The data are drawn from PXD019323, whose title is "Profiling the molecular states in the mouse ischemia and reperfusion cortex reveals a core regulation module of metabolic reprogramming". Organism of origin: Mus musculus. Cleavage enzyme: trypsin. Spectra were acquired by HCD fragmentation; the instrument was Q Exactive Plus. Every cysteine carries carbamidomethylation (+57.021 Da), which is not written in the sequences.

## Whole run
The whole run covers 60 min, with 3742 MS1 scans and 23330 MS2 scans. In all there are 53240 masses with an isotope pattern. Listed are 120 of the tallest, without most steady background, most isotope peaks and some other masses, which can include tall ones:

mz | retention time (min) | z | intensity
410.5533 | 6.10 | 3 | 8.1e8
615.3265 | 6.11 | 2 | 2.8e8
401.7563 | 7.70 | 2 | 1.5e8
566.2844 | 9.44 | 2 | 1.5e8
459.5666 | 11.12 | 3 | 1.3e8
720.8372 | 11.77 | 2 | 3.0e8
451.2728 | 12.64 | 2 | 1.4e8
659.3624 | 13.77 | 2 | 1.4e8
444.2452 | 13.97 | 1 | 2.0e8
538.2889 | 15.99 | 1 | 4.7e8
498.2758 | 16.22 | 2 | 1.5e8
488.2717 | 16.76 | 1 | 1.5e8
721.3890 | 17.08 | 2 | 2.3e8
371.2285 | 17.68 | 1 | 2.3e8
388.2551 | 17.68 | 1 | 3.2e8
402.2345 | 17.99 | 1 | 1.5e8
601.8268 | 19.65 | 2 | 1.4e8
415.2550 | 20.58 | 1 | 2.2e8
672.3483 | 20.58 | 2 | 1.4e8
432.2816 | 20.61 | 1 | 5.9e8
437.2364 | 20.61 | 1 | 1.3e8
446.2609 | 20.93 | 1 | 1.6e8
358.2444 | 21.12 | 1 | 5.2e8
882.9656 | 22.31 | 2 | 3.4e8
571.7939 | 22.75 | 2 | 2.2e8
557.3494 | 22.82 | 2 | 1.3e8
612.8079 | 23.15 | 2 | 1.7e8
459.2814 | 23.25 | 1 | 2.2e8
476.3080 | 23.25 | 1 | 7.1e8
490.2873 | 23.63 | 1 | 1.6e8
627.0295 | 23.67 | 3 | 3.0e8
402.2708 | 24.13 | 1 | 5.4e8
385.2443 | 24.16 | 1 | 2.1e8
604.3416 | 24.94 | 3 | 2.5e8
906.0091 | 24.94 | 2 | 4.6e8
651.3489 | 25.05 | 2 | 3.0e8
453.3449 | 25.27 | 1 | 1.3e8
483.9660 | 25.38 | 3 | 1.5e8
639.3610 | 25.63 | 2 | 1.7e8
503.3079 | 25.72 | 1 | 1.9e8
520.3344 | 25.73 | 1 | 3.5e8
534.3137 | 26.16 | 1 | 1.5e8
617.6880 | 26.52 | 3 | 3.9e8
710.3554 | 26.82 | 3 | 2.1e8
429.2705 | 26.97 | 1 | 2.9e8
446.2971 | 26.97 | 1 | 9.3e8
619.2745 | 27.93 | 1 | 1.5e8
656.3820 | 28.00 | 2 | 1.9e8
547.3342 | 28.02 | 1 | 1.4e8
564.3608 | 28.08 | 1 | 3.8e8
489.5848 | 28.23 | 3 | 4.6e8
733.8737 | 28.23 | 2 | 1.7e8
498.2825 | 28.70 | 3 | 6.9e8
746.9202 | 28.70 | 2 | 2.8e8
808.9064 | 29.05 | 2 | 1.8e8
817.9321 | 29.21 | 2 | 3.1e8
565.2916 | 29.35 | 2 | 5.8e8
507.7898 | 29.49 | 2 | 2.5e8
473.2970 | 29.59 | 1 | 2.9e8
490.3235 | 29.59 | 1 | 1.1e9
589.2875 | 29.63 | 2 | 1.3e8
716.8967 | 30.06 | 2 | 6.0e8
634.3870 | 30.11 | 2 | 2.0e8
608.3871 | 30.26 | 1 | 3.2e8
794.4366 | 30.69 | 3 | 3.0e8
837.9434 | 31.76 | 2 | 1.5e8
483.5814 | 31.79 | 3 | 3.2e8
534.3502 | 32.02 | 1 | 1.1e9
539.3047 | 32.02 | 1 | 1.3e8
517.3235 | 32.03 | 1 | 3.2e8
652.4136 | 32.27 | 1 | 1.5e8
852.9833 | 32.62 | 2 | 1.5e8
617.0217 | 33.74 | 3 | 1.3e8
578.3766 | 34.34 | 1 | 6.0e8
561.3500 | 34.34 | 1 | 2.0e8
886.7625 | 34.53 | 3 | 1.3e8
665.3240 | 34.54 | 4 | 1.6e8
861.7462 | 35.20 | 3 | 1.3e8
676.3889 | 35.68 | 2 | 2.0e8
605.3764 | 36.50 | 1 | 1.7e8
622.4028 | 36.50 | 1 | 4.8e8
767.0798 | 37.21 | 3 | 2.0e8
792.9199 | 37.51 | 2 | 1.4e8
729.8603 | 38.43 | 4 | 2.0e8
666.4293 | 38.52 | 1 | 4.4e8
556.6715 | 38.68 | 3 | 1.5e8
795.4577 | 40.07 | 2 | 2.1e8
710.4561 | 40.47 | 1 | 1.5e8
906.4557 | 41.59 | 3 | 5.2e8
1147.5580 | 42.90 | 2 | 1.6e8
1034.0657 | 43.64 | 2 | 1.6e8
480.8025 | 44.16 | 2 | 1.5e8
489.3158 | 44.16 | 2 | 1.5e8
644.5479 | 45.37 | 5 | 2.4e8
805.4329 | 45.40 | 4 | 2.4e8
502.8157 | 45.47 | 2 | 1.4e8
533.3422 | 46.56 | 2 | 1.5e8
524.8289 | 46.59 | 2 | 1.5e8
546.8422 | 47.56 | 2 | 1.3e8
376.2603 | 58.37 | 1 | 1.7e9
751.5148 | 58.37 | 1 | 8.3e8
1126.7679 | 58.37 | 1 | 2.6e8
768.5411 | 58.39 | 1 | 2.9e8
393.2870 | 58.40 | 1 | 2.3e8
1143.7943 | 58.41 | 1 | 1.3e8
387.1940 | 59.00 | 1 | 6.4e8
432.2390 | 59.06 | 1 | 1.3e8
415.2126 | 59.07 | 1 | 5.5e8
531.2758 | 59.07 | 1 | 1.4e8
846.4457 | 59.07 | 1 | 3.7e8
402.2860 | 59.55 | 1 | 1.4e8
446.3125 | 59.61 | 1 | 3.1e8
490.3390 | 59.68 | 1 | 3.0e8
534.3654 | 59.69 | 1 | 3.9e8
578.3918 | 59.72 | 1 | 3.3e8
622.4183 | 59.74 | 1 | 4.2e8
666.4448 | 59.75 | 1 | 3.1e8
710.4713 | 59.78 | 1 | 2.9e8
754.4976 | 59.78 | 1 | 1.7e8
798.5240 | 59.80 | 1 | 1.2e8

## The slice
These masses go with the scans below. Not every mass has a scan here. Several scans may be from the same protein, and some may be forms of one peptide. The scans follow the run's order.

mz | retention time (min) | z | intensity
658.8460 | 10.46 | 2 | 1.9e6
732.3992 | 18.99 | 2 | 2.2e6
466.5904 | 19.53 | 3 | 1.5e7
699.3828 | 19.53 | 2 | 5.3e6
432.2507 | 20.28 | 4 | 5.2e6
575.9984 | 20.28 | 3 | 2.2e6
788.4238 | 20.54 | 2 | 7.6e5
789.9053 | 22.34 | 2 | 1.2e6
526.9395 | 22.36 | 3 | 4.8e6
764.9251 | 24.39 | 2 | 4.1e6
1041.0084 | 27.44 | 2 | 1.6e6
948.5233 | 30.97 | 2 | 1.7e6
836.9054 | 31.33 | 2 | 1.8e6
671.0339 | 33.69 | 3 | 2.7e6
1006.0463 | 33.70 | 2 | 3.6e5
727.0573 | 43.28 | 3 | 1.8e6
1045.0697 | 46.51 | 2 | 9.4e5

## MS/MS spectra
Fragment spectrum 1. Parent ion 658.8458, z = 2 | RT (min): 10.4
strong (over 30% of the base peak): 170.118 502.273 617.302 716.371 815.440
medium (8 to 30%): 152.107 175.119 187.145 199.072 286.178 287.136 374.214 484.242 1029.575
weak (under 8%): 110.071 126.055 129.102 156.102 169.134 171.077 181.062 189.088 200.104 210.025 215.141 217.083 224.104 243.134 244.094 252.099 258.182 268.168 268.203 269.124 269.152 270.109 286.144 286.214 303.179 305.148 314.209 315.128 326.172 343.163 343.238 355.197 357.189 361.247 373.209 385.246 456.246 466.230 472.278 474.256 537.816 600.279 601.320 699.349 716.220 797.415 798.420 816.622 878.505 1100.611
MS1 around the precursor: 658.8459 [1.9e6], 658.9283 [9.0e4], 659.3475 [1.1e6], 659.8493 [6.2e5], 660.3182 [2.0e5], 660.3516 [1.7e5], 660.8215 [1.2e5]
Putative peptide: ESAK[hydroxyisobutyryl]VVDQAQR, 0.90
Source protein: Actin-related protein 3B (Actr3b, Q641P0)
Ion assignments: 175.119 y1; 189.088 a2; 199.072 b2-18; 200.104 QA internal; 217.083 b2; 244.094 DQ internal; 258.182 AK[hydroxyisobutyryl]-28 internal; 270.109 b3-18; 286.178 AK[hydroxyisobutyryl] internal; 286.214 K[hydroxyisobutyryl]V-28 internal; 303.179 y2; 314.209 K[hydroxyisobutyryl]V internal; 315.128 DQA internal; 343.163 VDQ internal; 355.197 SAK[hydroxyisobutyryl]-18 internal; 357.189 y3-17; 373.209 SAK[hydroxyisobutyryl] internal; 374.214 y3; 385.246 AK[hydroxyisobutyryl]V internal; 472.278 SAK[hydroxyisobutyryl]V internal; 484.242 b4-18; 502.273 y4; 600.279 y5-17; 601.320 b5; 617.302 y5; 699.349 y6-17; 716.371 y6; 797.415 b7-18; 798.420 y7-17; 815.440 y7; 1029.575 y8; 1100.611 y9

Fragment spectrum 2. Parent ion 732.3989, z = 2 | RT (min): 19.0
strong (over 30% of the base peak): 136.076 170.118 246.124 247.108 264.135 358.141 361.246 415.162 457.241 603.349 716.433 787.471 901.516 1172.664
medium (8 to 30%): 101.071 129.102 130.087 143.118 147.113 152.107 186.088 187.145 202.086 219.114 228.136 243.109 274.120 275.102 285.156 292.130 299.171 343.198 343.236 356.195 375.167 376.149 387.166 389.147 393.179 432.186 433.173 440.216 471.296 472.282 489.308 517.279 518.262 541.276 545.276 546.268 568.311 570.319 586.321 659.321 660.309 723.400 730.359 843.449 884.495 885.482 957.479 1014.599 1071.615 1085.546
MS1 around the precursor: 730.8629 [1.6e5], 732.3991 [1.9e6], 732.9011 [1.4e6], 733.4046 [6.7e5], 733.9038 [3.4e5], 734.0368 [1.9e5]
Putative peptide: QYTGINAINQK[hydroxyisobutyryl]K, 0.90
Source protein: Actin-related protein 3B (Actr3b, Q641P0)
Ion assignments: 101.071 a1; 129.102 y1-18; 130.087 y1-17; 136.076 Y immonium; 147.113 y1; 186.088 NA internal; 228.136 IN internal; 243.109 NQ internal; 264.135 a2; 274.120 b2-18; 275.102 b2-17; 285.156 GIN internal; 292.130 b2; 299.171 INA internal; 343.198 QK[hydroxyisobutyryl] internal; 343.236 y2-18; 356.195 INQ internal; 361.246 y2; 375.167 b3-18; 376.149 b3-17; 393.179 b3; 432.186 b4-18; 433.173 b4-17; 457.241 NQK[hydroxyisobutyryl] internal; 471.296 y3-18; 472.282 y3-17; 489.308 y3; 545.276 b5-18; 586.321 y4-17; 603.349 y4; 659.321 b6-18; 716.433 y5; 723.400 precursor-18^2; 730.359 b7-18; 787.471 y6; 884.495 y7-17; 901.516 y7; 957.479 b9-18; 1014.599 y8; 1071.615 y9; 1085.546 b10-18; 1172.664 y10

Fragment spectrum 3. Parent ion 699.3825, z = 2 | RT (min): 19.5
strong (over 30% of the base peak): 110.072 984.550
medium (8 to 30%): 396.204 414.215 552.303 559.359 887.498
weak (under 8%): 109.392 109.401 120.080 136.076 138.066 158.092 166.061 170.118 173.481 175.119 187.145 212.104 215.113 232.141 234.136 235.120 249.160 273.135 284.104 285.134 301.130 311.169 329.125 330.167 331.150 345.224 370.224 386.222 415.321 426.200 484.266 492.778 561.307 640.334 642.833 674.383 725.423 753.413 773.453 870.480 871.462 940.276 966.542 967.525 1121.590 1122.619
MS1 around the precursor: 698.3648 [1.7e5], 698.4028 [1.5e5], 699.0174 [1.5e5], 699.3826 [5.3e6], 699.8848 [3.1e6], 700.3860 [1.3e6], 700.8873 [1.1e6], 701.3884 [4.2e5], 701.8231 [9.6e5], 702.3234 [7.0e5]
Putative peptide: IYHPNVDK[hydroxyisobutyryl]LGR, 0.90
Source protein: Ubiquitin-conjugating enzyme E2 N (Ube2n, P61089)
Ion assignments: 110.072 H immonium; 136.076 Y immonium; 158.092 y1-17; 175.119 y1; 212.104 PN internal; 215.113 y2-17; 232.141 y2; 235.120 HP internal; 249.160 a2; 273.135 YH-28 internal; 301.130 YH internal; 311.169 PNV internal; 330.167 DK[hydroxyisobutyryl] internal; 345.224 y3; 386.222 a3; 396.204 b3-18; 414.215 b3; 426.200 PNVD internal; 484.266 y8-17^2; 492.778 y8^2; 552.303 y9-18^2; 559.359 y4; 561.307 y9^2; 640.334 PNVDK[hydroxyisobutyryl] internal; 642.833 y10^2; 674.383 y5; 753.413 PNVDK[hydroxyisobutyryl]L internal; 773.453 y6; 887.498 y7; 966.542 y8-18; 967.525 y8-17; 984.550 y8

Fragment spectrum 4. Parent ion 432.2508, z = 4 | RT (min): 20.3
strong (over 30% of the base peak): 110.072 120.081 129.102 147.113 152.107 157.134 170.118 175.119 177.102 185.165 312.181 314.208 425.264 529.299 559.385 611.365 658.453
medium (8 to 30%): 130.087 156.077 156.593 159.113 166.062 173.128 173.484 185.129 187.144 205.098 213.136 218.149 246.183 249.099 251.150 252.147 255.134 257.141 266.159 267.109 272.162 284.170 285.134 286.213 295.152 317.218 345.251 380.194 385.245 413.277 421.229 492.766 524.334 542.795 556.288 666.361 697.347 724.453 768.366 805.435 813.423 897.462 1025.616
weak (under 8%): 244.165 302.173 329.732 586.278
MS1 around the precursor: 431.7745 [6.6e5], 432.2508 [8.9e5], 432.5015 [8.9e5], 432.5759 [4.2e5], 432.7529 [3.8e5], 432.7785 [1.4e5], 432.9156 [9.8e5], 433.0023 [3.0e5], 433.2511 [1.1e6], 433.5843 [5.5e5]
Putative peptide: ALEHLHSK[hydroxyisobutyryl]LSVIHR, 0.85
Source protein: Dual specificity mitogen-activated protein kinase kinase 6 (Map2k6, P70236) (or a close relative)
Ion assignments: 110.072 H immonium; 156.593 y2^2; 157.134 a2; 175.119 y1; 185.129 b2; 213.136 y3^2; 295.152 y2-17; 312.181 y2; 380.194 LEH internal; 413.277 LSVI internal; 425.264 y3; 492.766 b8-18^2; 524.334 y4; 611.365 y5; 724.453 y6; 1025.616 y8

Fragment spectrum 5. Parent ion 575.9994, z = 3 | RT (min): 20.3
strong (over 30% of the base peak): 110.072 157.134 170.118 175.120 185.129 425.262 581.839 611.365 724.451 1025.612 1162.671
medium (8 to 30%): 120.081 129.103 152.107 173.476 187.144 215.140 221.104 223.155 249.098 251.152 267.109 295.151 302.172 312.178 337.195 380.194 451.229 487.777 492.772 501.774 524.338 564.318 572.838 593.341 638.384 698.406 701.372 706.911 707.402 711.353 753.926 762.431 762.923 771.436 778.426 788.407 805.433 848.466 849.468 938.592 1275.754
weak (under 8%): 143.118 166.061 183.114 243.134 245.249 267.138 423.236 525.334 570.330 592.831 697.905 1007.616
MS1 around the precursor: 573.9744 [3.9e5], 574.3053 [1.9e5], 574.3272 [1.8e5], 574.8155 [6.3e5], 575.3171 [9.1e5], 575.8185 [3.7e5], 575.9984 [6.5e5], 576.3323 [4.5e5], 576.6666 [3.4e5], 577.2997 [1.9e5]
The same neutral mass as scan 4, in a different charge state and at about the same time. Recurring here: scan 4's b2, y1, y2, y3, y4, y5, y6 and y8.
Putative peptide: ALEHLHSK[hydroxyisobutyryl]LSVIHR, 0.90
Source protein: Dual specificity mitogen-activated protein kinase kinase 6 (Map2k6, P70236) (or a close relative)
Ion assignments: 110.072 H immonium; 157.134 a2; 175.120 y1; 185.129 b2; 215.140 LE-28 internal; 223.155 HL-28 internal; 243.134 LE internal; 249.098 EH-18 internal; 251.152 HL internal; 267.109 EH internal; 295.151 y2-17; 302.172 SK[hydroxyisobutyryl] internal; 312.178 y2; 380.194 LEH internal; 423.236 a4; 425.262 y3; 451.229 b4; 492.772 b8-18^2; 501.774 b8^2; 524.338 y4; 564.318 b5; 570.330 precursor-17^3; 572.838 y9-18^2; 581.839 y9^2; 592.831 b10-18^2; 611.365 y5; 638.384 y10^2; 697.905 y11-18^2; 698.406 y11-17^2; 701.372 b6; 706.911 y11^2; 724.451 y6; 762.431 y12-18^2; 762.923 y12-17^2; 771.436 y12^2; 788.407 b7; 938.592 y7; 1007.616 y8-18; 1025.612 y8; 1162.671 y9; 1275.754 y10

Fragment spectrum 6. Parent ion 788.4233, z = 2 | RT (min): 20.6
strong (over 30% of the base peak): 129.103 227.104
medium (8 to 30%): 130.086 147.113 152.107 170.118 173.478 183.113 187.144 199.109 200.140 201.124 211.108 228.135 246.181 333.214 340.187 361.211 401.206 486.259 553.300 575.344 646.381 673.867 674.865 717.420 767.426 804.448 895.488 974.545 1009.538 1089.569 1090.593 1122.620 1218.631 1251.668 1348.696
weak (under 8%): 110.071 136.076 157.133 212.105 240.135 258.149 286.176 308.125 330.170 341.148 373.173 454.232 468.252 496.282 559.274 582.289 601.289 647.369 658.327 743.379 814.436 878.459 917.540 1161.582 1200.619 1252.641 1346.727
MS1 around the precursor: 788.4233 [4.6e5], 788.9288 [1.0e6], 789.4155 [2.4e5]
Putative peptide: INPELNQK[hydroxyisobutyryl]GYSVK, 0.90
Source protein: Dual specificity mitogen-activated protein kinase kinase 6 (Map2k6, P70236)
Ion assignments: 129.103 y1-18; 130.086 y1-17; 136.076 Y immonium; 147.113 y1; 200.140 a2; 211.108 b2-17; 228.135 b2; 246.181 y2; 308.125 GYS internal; 333.214 y3; 340.187 PEL internal; 341.148 NPE internal; 454.232 b4; 496.282 y4; 553.300 y5; 582.289 PELNQ internal; 674.865 y11^2; 767.426 y6; 878.459 y7-17; 895.488 y7; 1009.538 y8; 1122.620 y9; 1251.668 y10; 1348.696 y11

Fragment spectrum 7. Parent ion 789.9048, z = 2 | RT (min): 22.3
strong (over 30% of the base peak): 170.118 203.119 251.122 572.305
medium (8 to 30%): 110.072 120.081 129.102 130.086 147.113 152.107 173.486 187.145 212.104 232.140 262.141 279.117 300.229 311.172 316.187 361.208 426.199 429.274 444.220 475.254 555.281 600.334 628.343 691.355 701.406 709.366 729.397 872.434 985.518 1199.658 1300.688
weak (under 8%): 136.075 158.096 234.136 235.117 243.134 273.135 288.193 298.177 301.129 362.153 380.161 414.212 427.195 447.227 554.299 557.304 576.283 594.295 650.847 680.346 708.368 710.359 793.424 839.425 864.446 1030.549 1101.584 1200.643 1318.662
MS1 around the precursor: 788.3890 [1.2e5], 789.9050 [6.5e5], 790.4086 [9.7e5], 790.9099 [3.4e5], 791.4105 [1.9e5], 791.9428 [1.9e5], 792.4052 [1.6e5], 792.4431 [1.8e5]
Putative peptide: FMTK[hydroxyisobutyryl]IYHPNVDK, 0.90
Source protein: Ubiquitin-conjugating enzyme E2 N (Ube2n, P61089)
Ion assignments: 110.072 H immonium; 120.081 F immonium; 129.102 y1-18; 130.086 y1-17; 136.075 Y immonium; 147.113 y1; 212.104 PN internal; 235.117 HP internal; 251.122 a2; 262.141 y2; 273.135 YH-28 internal; 279.117 b2; 288.193 TK[hydroxyisobutyryl]-28 internal; 298.177 TK[hydroxyisobutyryl]-18 internal; 301.129 YH internal; 311.172 PNV internal; 316.187 TK[hydroxyisobutyryl] internal; 361.208 y3; 362.153 b3-18; 380.161 b3; 414.212 IYH internal; 426.199 PNVD internal; 429.274 TK[hydroxyisobutyryl]I internal; 447.227 MTK[hydroxyisobutyryl] internal; 475.254 y4; 554.299 y5-18; 555.281 y5-17; 572.305 y5; 576.283 b4-18; 594.295 b4; 600.334 y9^2; 628.343 K[hydroxyisobutyryl]IYH internal; 650.847 y10^2; 691.355 y6-18; 709.366 y6; 872.434 y7; 985.518 y8; 1199.658 y9; 1300.688 y10

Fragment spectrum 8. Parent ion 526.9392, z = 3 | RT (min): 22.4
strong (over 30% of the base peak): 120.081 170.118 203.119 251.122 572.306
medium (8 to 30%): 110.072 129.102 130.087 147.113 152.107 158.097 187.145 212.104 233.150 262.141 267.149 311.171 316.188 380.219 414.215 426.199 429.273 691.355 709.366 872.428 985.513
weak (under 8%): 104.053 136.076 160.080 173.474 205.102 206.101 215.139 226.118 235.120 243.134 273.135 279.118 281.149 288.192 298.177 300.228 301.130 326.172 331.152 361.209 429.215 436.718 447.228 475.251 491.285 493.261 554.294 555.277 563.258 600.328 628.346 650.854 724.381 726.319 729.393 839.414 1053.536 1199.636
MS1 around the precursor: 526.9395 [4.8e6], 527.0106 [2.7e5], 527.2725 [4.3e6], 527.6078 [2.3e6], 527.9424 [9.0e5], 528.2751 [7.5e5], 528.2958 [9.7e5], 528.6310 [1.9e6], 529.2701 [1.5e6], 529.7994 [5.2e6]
Same neutral mass as scan 7, in a different charge state and at about the same time. The peaks in common include that scan's y4, y5, y6, y7, y8, y9, y9^2 and y10^2.
Putative peptide: FMTK[hydroxyisobutyryl]IYHPNVDK, 0.90
Source protein: Ubiquitin-conjugating enzyme E2 N (Ube2n, P61089)
Ion assignments: 104.053 M immonium; 110.072 H immonium; 120.081 F immonium; 129.102 y1-18; 130.087 y1-17; 136.076 Y immonium; 147.113 y1; 212.104 PN internal; 235.120 HP internal; 251.122 a2; 262.141 y2; 273.135 YH-28 internal; 279.118 b2; 288.192 TK[hydroxyisobutyryl]-28 internal; 298.177 TK[hydroxyisobutyryl]-18 internal; 301.130 YH internal; 311.171 PNV internal; 316.188 TK[hydroxyisobutyryl] internal; 361.209 y3; 414.215 IYH internal; 426.199 PNVD internal; 429.215 MTK[hydroxyisobutyryl]-18 internal; 429.273 TK[hydroxyisobutyryl]I internal; 436.718 y7^2; 447.228 MTK[hydroxyisobutyryl] internal; 475.251 y4; 491.285 K[hydroxyisobutyryl]IY internal; 493.261 y8^2; 554.294 y5-18; 555.277 y5-17; 572.306 y5; 600.328 y9^2; 628.346 K[hydroxyisobutyryl]IYH internal; 650.854 y10^2; 691.355 y6-18; 709.366 y6; 872.428 y7; 985.513 y8; 1199.636 y9

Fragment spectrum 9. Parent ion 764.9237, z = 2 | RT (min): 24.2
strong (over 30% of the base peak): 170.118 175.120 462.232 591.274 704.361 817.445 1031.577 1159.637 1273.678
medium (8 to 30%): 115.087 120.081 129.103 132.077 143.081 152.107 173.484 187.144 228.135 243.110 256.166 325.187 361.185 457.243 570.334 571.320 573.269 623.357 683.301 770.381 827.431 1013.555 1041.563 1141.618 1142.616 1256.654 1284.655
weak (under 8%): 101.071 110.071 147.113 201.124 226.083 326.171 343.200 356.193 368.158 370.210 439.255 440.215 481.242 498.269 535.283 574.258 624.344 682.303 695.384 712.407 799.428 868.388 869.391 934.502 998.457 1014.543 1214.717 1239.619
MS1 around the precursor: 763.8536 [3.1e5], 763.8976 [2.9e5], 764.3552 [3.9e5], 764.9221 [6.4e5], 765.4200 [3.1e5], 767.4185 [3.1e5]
Putative peptide: AAINQK[hydroxyisobutyryl]LIETGER, 0.90
Source protein: Transcription and mRNA export factor ENY2 (Eny2, Q9JIX0)
Ion assignments: 101.071 Q immonium; 115.087 a2; 143.081 b2; 175.120 y1; 228.135 IN internal; 243.110 NQ internal; 256.166 b3; 343.200 QK[hydroxyisobutyryl] internal; 356.193 INQ internal; 361.185 y3; 370.210 b4; 457.243 NQK[hydroxyisobutyryl] internal; 462.232 y4; 481.242 b5-17; 498.269 b5; 571.320 y9-18^2; 573.269 y5-18; 591.274 y5; 704.361 y6; 712.407 b6; 799.428 y7-18; 817.445 y7; 1014.543 y8-17; 1031.577 y8; 1141.618 y9-18; 1142.616 y9-17; 1159.637 y9; 1256.654 y10-17; 1273.678 y10

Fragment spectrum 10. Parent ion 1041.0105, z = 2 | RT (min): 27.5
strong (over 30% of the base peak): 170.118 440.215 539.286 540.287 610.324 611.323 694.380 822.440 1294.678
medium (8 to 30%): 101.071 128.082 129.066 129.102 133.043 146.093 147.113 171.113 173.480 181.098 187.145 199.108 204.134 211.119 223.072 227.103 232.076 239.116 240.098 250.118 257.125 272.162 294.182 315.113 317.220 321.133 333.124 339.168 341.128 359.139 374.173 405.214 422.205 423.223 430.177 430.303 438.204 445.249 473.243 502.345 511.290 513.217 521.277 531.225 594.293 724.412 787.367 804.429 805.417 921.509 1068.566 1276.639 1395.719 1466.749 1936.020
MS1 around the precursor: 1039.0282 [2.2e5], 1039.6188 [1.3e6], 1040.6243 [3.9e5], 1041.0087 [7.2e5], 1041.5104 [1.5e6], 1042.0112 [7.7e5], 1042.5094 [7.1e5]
Putative peptide: QQPTCATPEFVQGK[hydroxyisobutyryl]EFK, 0.90
Source protein: Leucine-rich repeat and immunoglobulin-like domain-containing nogo receptor-interacting protein 1 (Lingo1, Q9D1T0)
Ion assignments: 101.071 a1; 129.102 y1-18; 133.043 C(cam) immonium; 147.113 y1; 239.116 b2-18; 240.098 b2-17; 257.125 b2; 294.182 y2; 315.113 TCA-18 internal; 333.124 TCA internal; 341.128 PTC-18 internal; 359.139 PTC internal; 374.173 PEF internal; 405.214 y3-18; 423.223 y3; 430.177 PTCA internal; 438.204 b4-17; 473.243 PEFV internal; 531.225 PTCAT internal; 694.380 y5; 804.429 y6-18; 805.417 y6-17; 822.440 y6; 921.509 y7; 1068.566 y8; 1276.639 y10-18; 1294.678 y10; 1395.719 y11; 1466.749 y12

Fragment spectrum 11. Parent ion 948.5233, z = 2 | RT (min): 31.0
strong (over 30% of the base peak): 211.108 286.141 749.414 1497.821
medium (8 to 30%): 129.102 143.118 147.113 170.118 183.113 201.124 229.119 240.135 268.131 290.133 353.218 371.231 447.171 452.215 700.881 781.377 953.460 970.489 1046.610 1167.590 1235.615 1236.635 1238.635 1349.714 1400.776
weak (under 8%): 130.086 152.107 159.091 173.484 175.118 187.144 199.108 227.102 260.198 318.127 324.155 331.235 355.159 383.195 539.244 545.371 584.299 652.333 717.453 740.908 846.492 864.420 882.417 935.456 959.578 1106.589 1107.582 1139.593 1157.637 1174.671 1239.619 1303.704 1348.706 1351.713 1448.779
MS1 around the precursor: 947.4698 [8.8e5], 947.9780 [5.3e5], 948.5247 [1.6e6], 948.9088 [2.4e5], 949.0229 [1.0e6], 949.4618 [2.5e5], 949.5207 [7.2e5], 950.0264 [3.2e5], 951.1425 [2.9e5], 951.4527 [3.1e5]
Putative peptide: EVGIPPEQSLETAK[hydroxyisobutyryl]AIK, 0.90
Source protein: Actin-related protein 3B (Actr3b, Q641P0)
Ion assignments: 129.102 y1-18; 130.086 y1-17; 147.113 y1; 199.108 PE-28 internal; 201.124 a2; 211.108 b2-18; 227.102 PE internal; 229.119 b2; 260.198 y2; 268.131 b3-18; 286.141 b3; 324.155 PPE internal; 331.235 y3; 452.215 PPEQ internal; 539.244 PPEQS internal; 545.371 y4; 652.333 PPEQSL internal; 700.881 y12^2; 717.453 y6; 740.908 y13-17^2; 749.414 y13^2; 846.492 y7; 959.578 y8; 1046.610 y9; 1157.637 y10-17; 1174.671 y10; 1303.704 y11; 1400.776 y12; 1497.821 y13

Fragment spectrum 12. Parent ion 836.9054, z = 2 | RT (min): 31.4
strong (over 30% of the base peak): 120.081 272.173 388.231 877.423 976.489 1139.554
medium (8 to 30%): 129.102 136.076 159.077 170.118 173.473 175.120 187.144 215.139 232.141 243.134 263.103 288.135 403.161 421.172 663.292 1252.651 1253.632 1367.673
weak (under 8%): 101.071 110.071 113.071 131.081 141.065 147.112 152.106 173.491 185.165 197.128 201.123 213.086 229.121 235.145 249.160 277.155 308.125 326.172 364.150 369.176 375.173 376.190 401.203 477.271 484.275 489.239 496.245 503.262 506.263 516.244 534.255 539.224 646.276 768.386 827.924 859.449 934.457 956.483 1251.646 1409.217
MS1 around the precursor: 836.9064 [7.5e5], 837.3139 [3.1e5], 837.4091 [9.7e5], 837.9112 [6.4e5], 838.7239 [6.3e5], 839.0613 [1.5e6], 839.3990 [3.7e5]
Putative peptide: GTFDIYVK[hydroxyisobutyryl]CDGVGR, 0.90
Source protein: cAMP-dependent protein kinase type II-beta regulatory subunit (Prkar2b, P31324)
Ion assignments: 120.081 F immonium; 131.081 a2; 136.076 Y immonium; 141.065 b2-18; 159.077 b2; 175.120 y1; 201.123 DI-28 internal; 229.121 DI internal; 232.141 y2; 249.160 IY-28 internal; 263.103 FD internal; 277.155 IY internal; 288.135 b3-18; 364.150 TFD internal; 375.173 K[hydroxyisobutyryl]C internal; 376.190 FDI internal; 388.231 y4; 403.161 b4-18; 421.172 b4; 477.271 YVK[hydroxyisobutyryl] internal; 503.262 y5; 506.263 a5; 516.244 b5-18; 534.255 b5; 663.292 y6; 877.423 y7; 976.489 y8; 1139.554 y9; 1252.651 y10; 1367.673 y11

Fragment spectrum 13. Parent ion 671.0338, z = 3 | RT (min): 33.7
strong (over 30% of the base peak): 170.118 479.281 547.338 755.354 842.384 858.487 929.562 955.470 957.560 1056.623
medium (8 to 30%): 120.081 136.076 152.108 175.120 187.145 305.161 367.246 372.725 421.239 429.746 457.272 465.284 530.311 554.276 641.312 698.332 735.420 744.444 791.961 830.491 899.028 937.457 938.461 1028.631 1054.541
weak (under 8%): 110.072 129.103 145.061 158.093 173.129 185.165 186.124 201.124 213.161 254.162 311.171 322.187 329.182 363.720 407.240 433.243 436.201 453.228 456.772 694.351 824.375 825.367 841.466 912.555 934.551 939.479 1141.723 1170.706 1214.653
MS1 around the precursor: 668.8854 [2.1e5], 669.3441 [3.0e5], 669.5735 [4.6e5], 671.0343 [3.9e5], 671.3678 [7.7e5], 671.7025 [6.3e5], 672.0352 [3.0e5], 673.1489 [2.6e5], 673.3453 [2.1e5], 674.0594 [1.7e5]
Putative peptide: RPLYK[hydroxyisobutyryl]NVVLSGGSTMFR, 0.90
Source protein: Actin-related protein 3B (Actr3b, Q641P0)
Ion assignments: 120.081 F immonium; 136.076 Y immonium; 145.061 SG internal; 158.093 y1-17; 173.129 LS-28 internal; 175.120 y1; 185.165 VL-28 internal; 201.124 LS internal; 213.161 VL internal; 254.162 b2; 305.161 y2-17; 322.187 y2; 329.182 K[hydroxyisobutyryl]N internal; 363.720 b5-18^2; 367.246 b3; 372.725 b5^2; 429.746 b6^2; 436.201 y3-17; 453.228 y3; 479.281 b7^2; 530.311 b4; 554.276 y4; 641.312 y5; 698.332 y6; 744.444 b5; 755.354 y7; 824.375 y8-18; 830.491 a6; 841.466 b6-17; 842.384 y8; 858.487 b6; 929.562 a7; 937.457 y9-18; 938.461 y9-18+i; 955.470 y9; 957.560 b7; 1028.631 a8; 1054.541 y10; 1056.623 b8

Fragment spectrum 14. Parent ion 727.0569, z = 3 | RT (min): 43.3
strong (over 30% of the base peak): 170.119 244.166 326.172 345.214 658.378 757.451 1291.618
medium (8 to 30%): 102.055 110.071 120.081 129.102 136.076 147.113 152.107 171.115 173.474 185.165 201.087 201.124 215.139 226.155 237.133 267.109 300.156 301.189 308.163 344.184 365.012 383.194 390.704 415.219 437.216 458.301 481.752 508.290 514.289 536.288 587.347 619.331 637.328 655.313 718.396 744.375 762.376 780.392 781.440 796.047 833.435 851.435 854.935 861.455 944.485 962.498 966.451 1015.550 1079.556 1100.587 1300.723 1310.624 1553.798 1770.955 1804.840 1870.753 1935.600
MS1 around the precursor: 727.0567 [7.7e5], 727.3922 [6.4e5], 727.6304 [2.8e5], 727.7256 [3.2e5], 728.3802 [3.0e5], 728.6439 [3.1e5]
Putative peptide: EK[hydroxyisobutyryl]GLEHVTVDDLVAEITPK, 0.90
Source protein: Transcription and mRNA export factor ENY2 (Eny2, Q9JIX0)
Ion assignments: 102.055 a1; 110.071 H immonium; 129.102 y1-18; 147.113 y1; 171.115 GL internal; 201.087 AE internal; 201.124 VT internal; 215.139 IT internal; 226.155 y2-18; 244.166 y2; 267.109 EH internal; 300.156 GLE internal; 326.172 b2-18; 344.184 b2; 345.214 y3; 383.194 b3-18; 390.704 b6^2; 415.219 VTVD internal; 437.216 GLEH internal; 458.301 y4; 481.752 b8-18^2; 514.289 b4; 587.347 y5; 655.313 b11^2; 658.378 y6; 757.451 y7; 762.376 b6-18; 780.392 b6; 833.435 y15^2; 861.455 b7-18; 962.498 b8-18; 1100.587 y10; 1291.618 b11-18; 1300.723 y12

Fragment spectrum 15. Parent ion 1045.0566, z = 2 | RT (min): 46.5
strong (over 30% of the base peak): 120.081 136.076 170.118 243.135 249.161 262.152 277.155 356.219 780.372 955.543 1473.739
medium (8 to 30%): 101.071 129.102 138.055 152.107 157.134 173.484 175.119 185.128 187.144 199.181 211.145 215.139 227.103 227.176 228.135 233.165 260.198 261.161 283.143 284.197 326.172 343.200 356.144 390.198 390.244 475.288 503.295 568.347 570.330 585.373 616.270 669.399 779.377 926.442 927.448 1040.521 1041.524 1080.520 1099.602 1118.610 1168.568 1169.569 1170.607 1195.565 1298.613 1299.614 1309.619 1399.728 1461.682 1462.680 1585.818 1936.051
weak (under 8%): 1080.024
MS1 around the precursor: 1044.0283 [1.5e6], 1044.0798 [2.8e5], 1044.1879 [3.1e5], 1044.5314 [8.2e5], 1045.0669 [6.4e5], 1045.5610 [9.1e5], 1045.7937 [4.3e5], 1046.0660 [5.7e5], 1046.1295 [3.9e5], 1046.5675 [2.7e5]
Putative peptide: LELFLPEEYPMAAPK[hydroxyisobutyryl]VR, 0.85
Source protein: Ubiquitin-conjugating enzyme E2 N (Ube2n, P61089)
Ion assignments: 120.081 F immonium; 136.076 Y immonium; 175.119 y1; 215.139 a2; 243.135 b2; 356.144 PEE internal; 356.219 b3; 568.347 y4-17; 585.373 y4; 955.543 y8; 1118.610 y9; 1473.739 y12

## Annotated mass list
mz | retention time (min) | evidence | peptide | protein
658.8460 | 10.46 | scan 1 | ESAK[hydroxyisobutyryl]VVDQAQR | Actr3b
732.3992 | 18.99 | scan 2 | QYTGINAINQK[hydroxyisobutyryl]K | Actr3b
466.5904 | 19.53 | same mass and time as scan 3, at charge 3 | IYHPNVDK[hydroxyisobutyryl]LGR | Ube2n
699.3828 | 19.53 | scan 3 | IYHPNVDK[hydroxyisobutyryl]LGR | Ube2n
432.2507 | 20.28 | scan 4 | ALEHLHSK[hydroxyisobutyryl]LSVIHR | Map2k6 (or a close relative)
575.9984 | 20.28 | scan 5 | ALEHLHSK[hydroxyisobutyryl]LSVIHR | Map2k6 (or a close relative)
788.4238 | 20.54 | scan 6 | INPELNQK[hydroxyisobutyryl]GYSVK | Map2k6
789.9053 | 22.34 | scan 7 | FMTK[hydroxyisobutyryl]IYHPNVDK | Ube2n
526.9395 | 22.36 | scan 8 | FMTK[hydroxyisobutyryl]IYHPNVDK | Ube2n
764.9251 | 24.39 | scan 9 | AAINQK[hydroxyisobutyryl]LIETGER | Eny2
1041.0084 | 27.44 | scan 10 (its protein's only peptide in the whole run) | QQPTCATPEFVQGK[hydroxyisobutyryl]EFK | Lingo1 (rests on one peptide)
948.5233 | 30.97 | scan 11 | EVGIPPEQSLETAK[hydroxyisobutyryl]AIK | Actr3b
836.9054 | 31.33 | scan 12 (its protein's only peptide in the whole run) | GTFDIYVK[hydroxyisobutyryl]CDGVGR | Prkar2b (rests on one peptide)
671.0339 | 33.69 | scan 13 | RPLYK[hydroxyisobutyryl]NVVLSGGSTMFR | Actr3b
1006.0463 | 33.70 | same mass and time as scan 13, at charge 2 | RPLYK[hydroxyisobutyryl]NVVLSGGSTMFR | Actr3b
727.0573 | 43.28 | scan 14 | EK[hydroxyisobutyryl]GLEHVTVDDLVAEITPK | Eny2
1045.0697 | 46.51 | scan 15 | LELFLPEEYPMAAPK[hydroxyisobutyryl]VR | Ube2n

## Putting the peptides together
- Scans 1, 2, 11 and 13: 4 peptides of Actin-related protein 3B (Actr3b, Q641P0). These scans cover residues 39-49, 212-228, 255-266 and 313-329 of its 418 residues.
- Scans 3, 7, 8 and 15: 3 peptides of Ubiquitin-conjugating enzyme E2 N (Ube2n, P61089). These scans cover residues 54-85 of its 152 residues.
- Scans 4, 5 and 6: 2 peptides of Dual specificity mitogen-activated protein kinase kinase 6 (Map2k6, P70236). These scans cover residues 165-178 and 225-237 of its 334 residues. 1 of the peptides could also come from a close relative.
- Scans 9 and 14: 2 peptides of Transcription and mRNA export factor ENY2 (Eny2, Q9JIX0). These scans cover residues 14-26 and 56-74 of its 101 residues.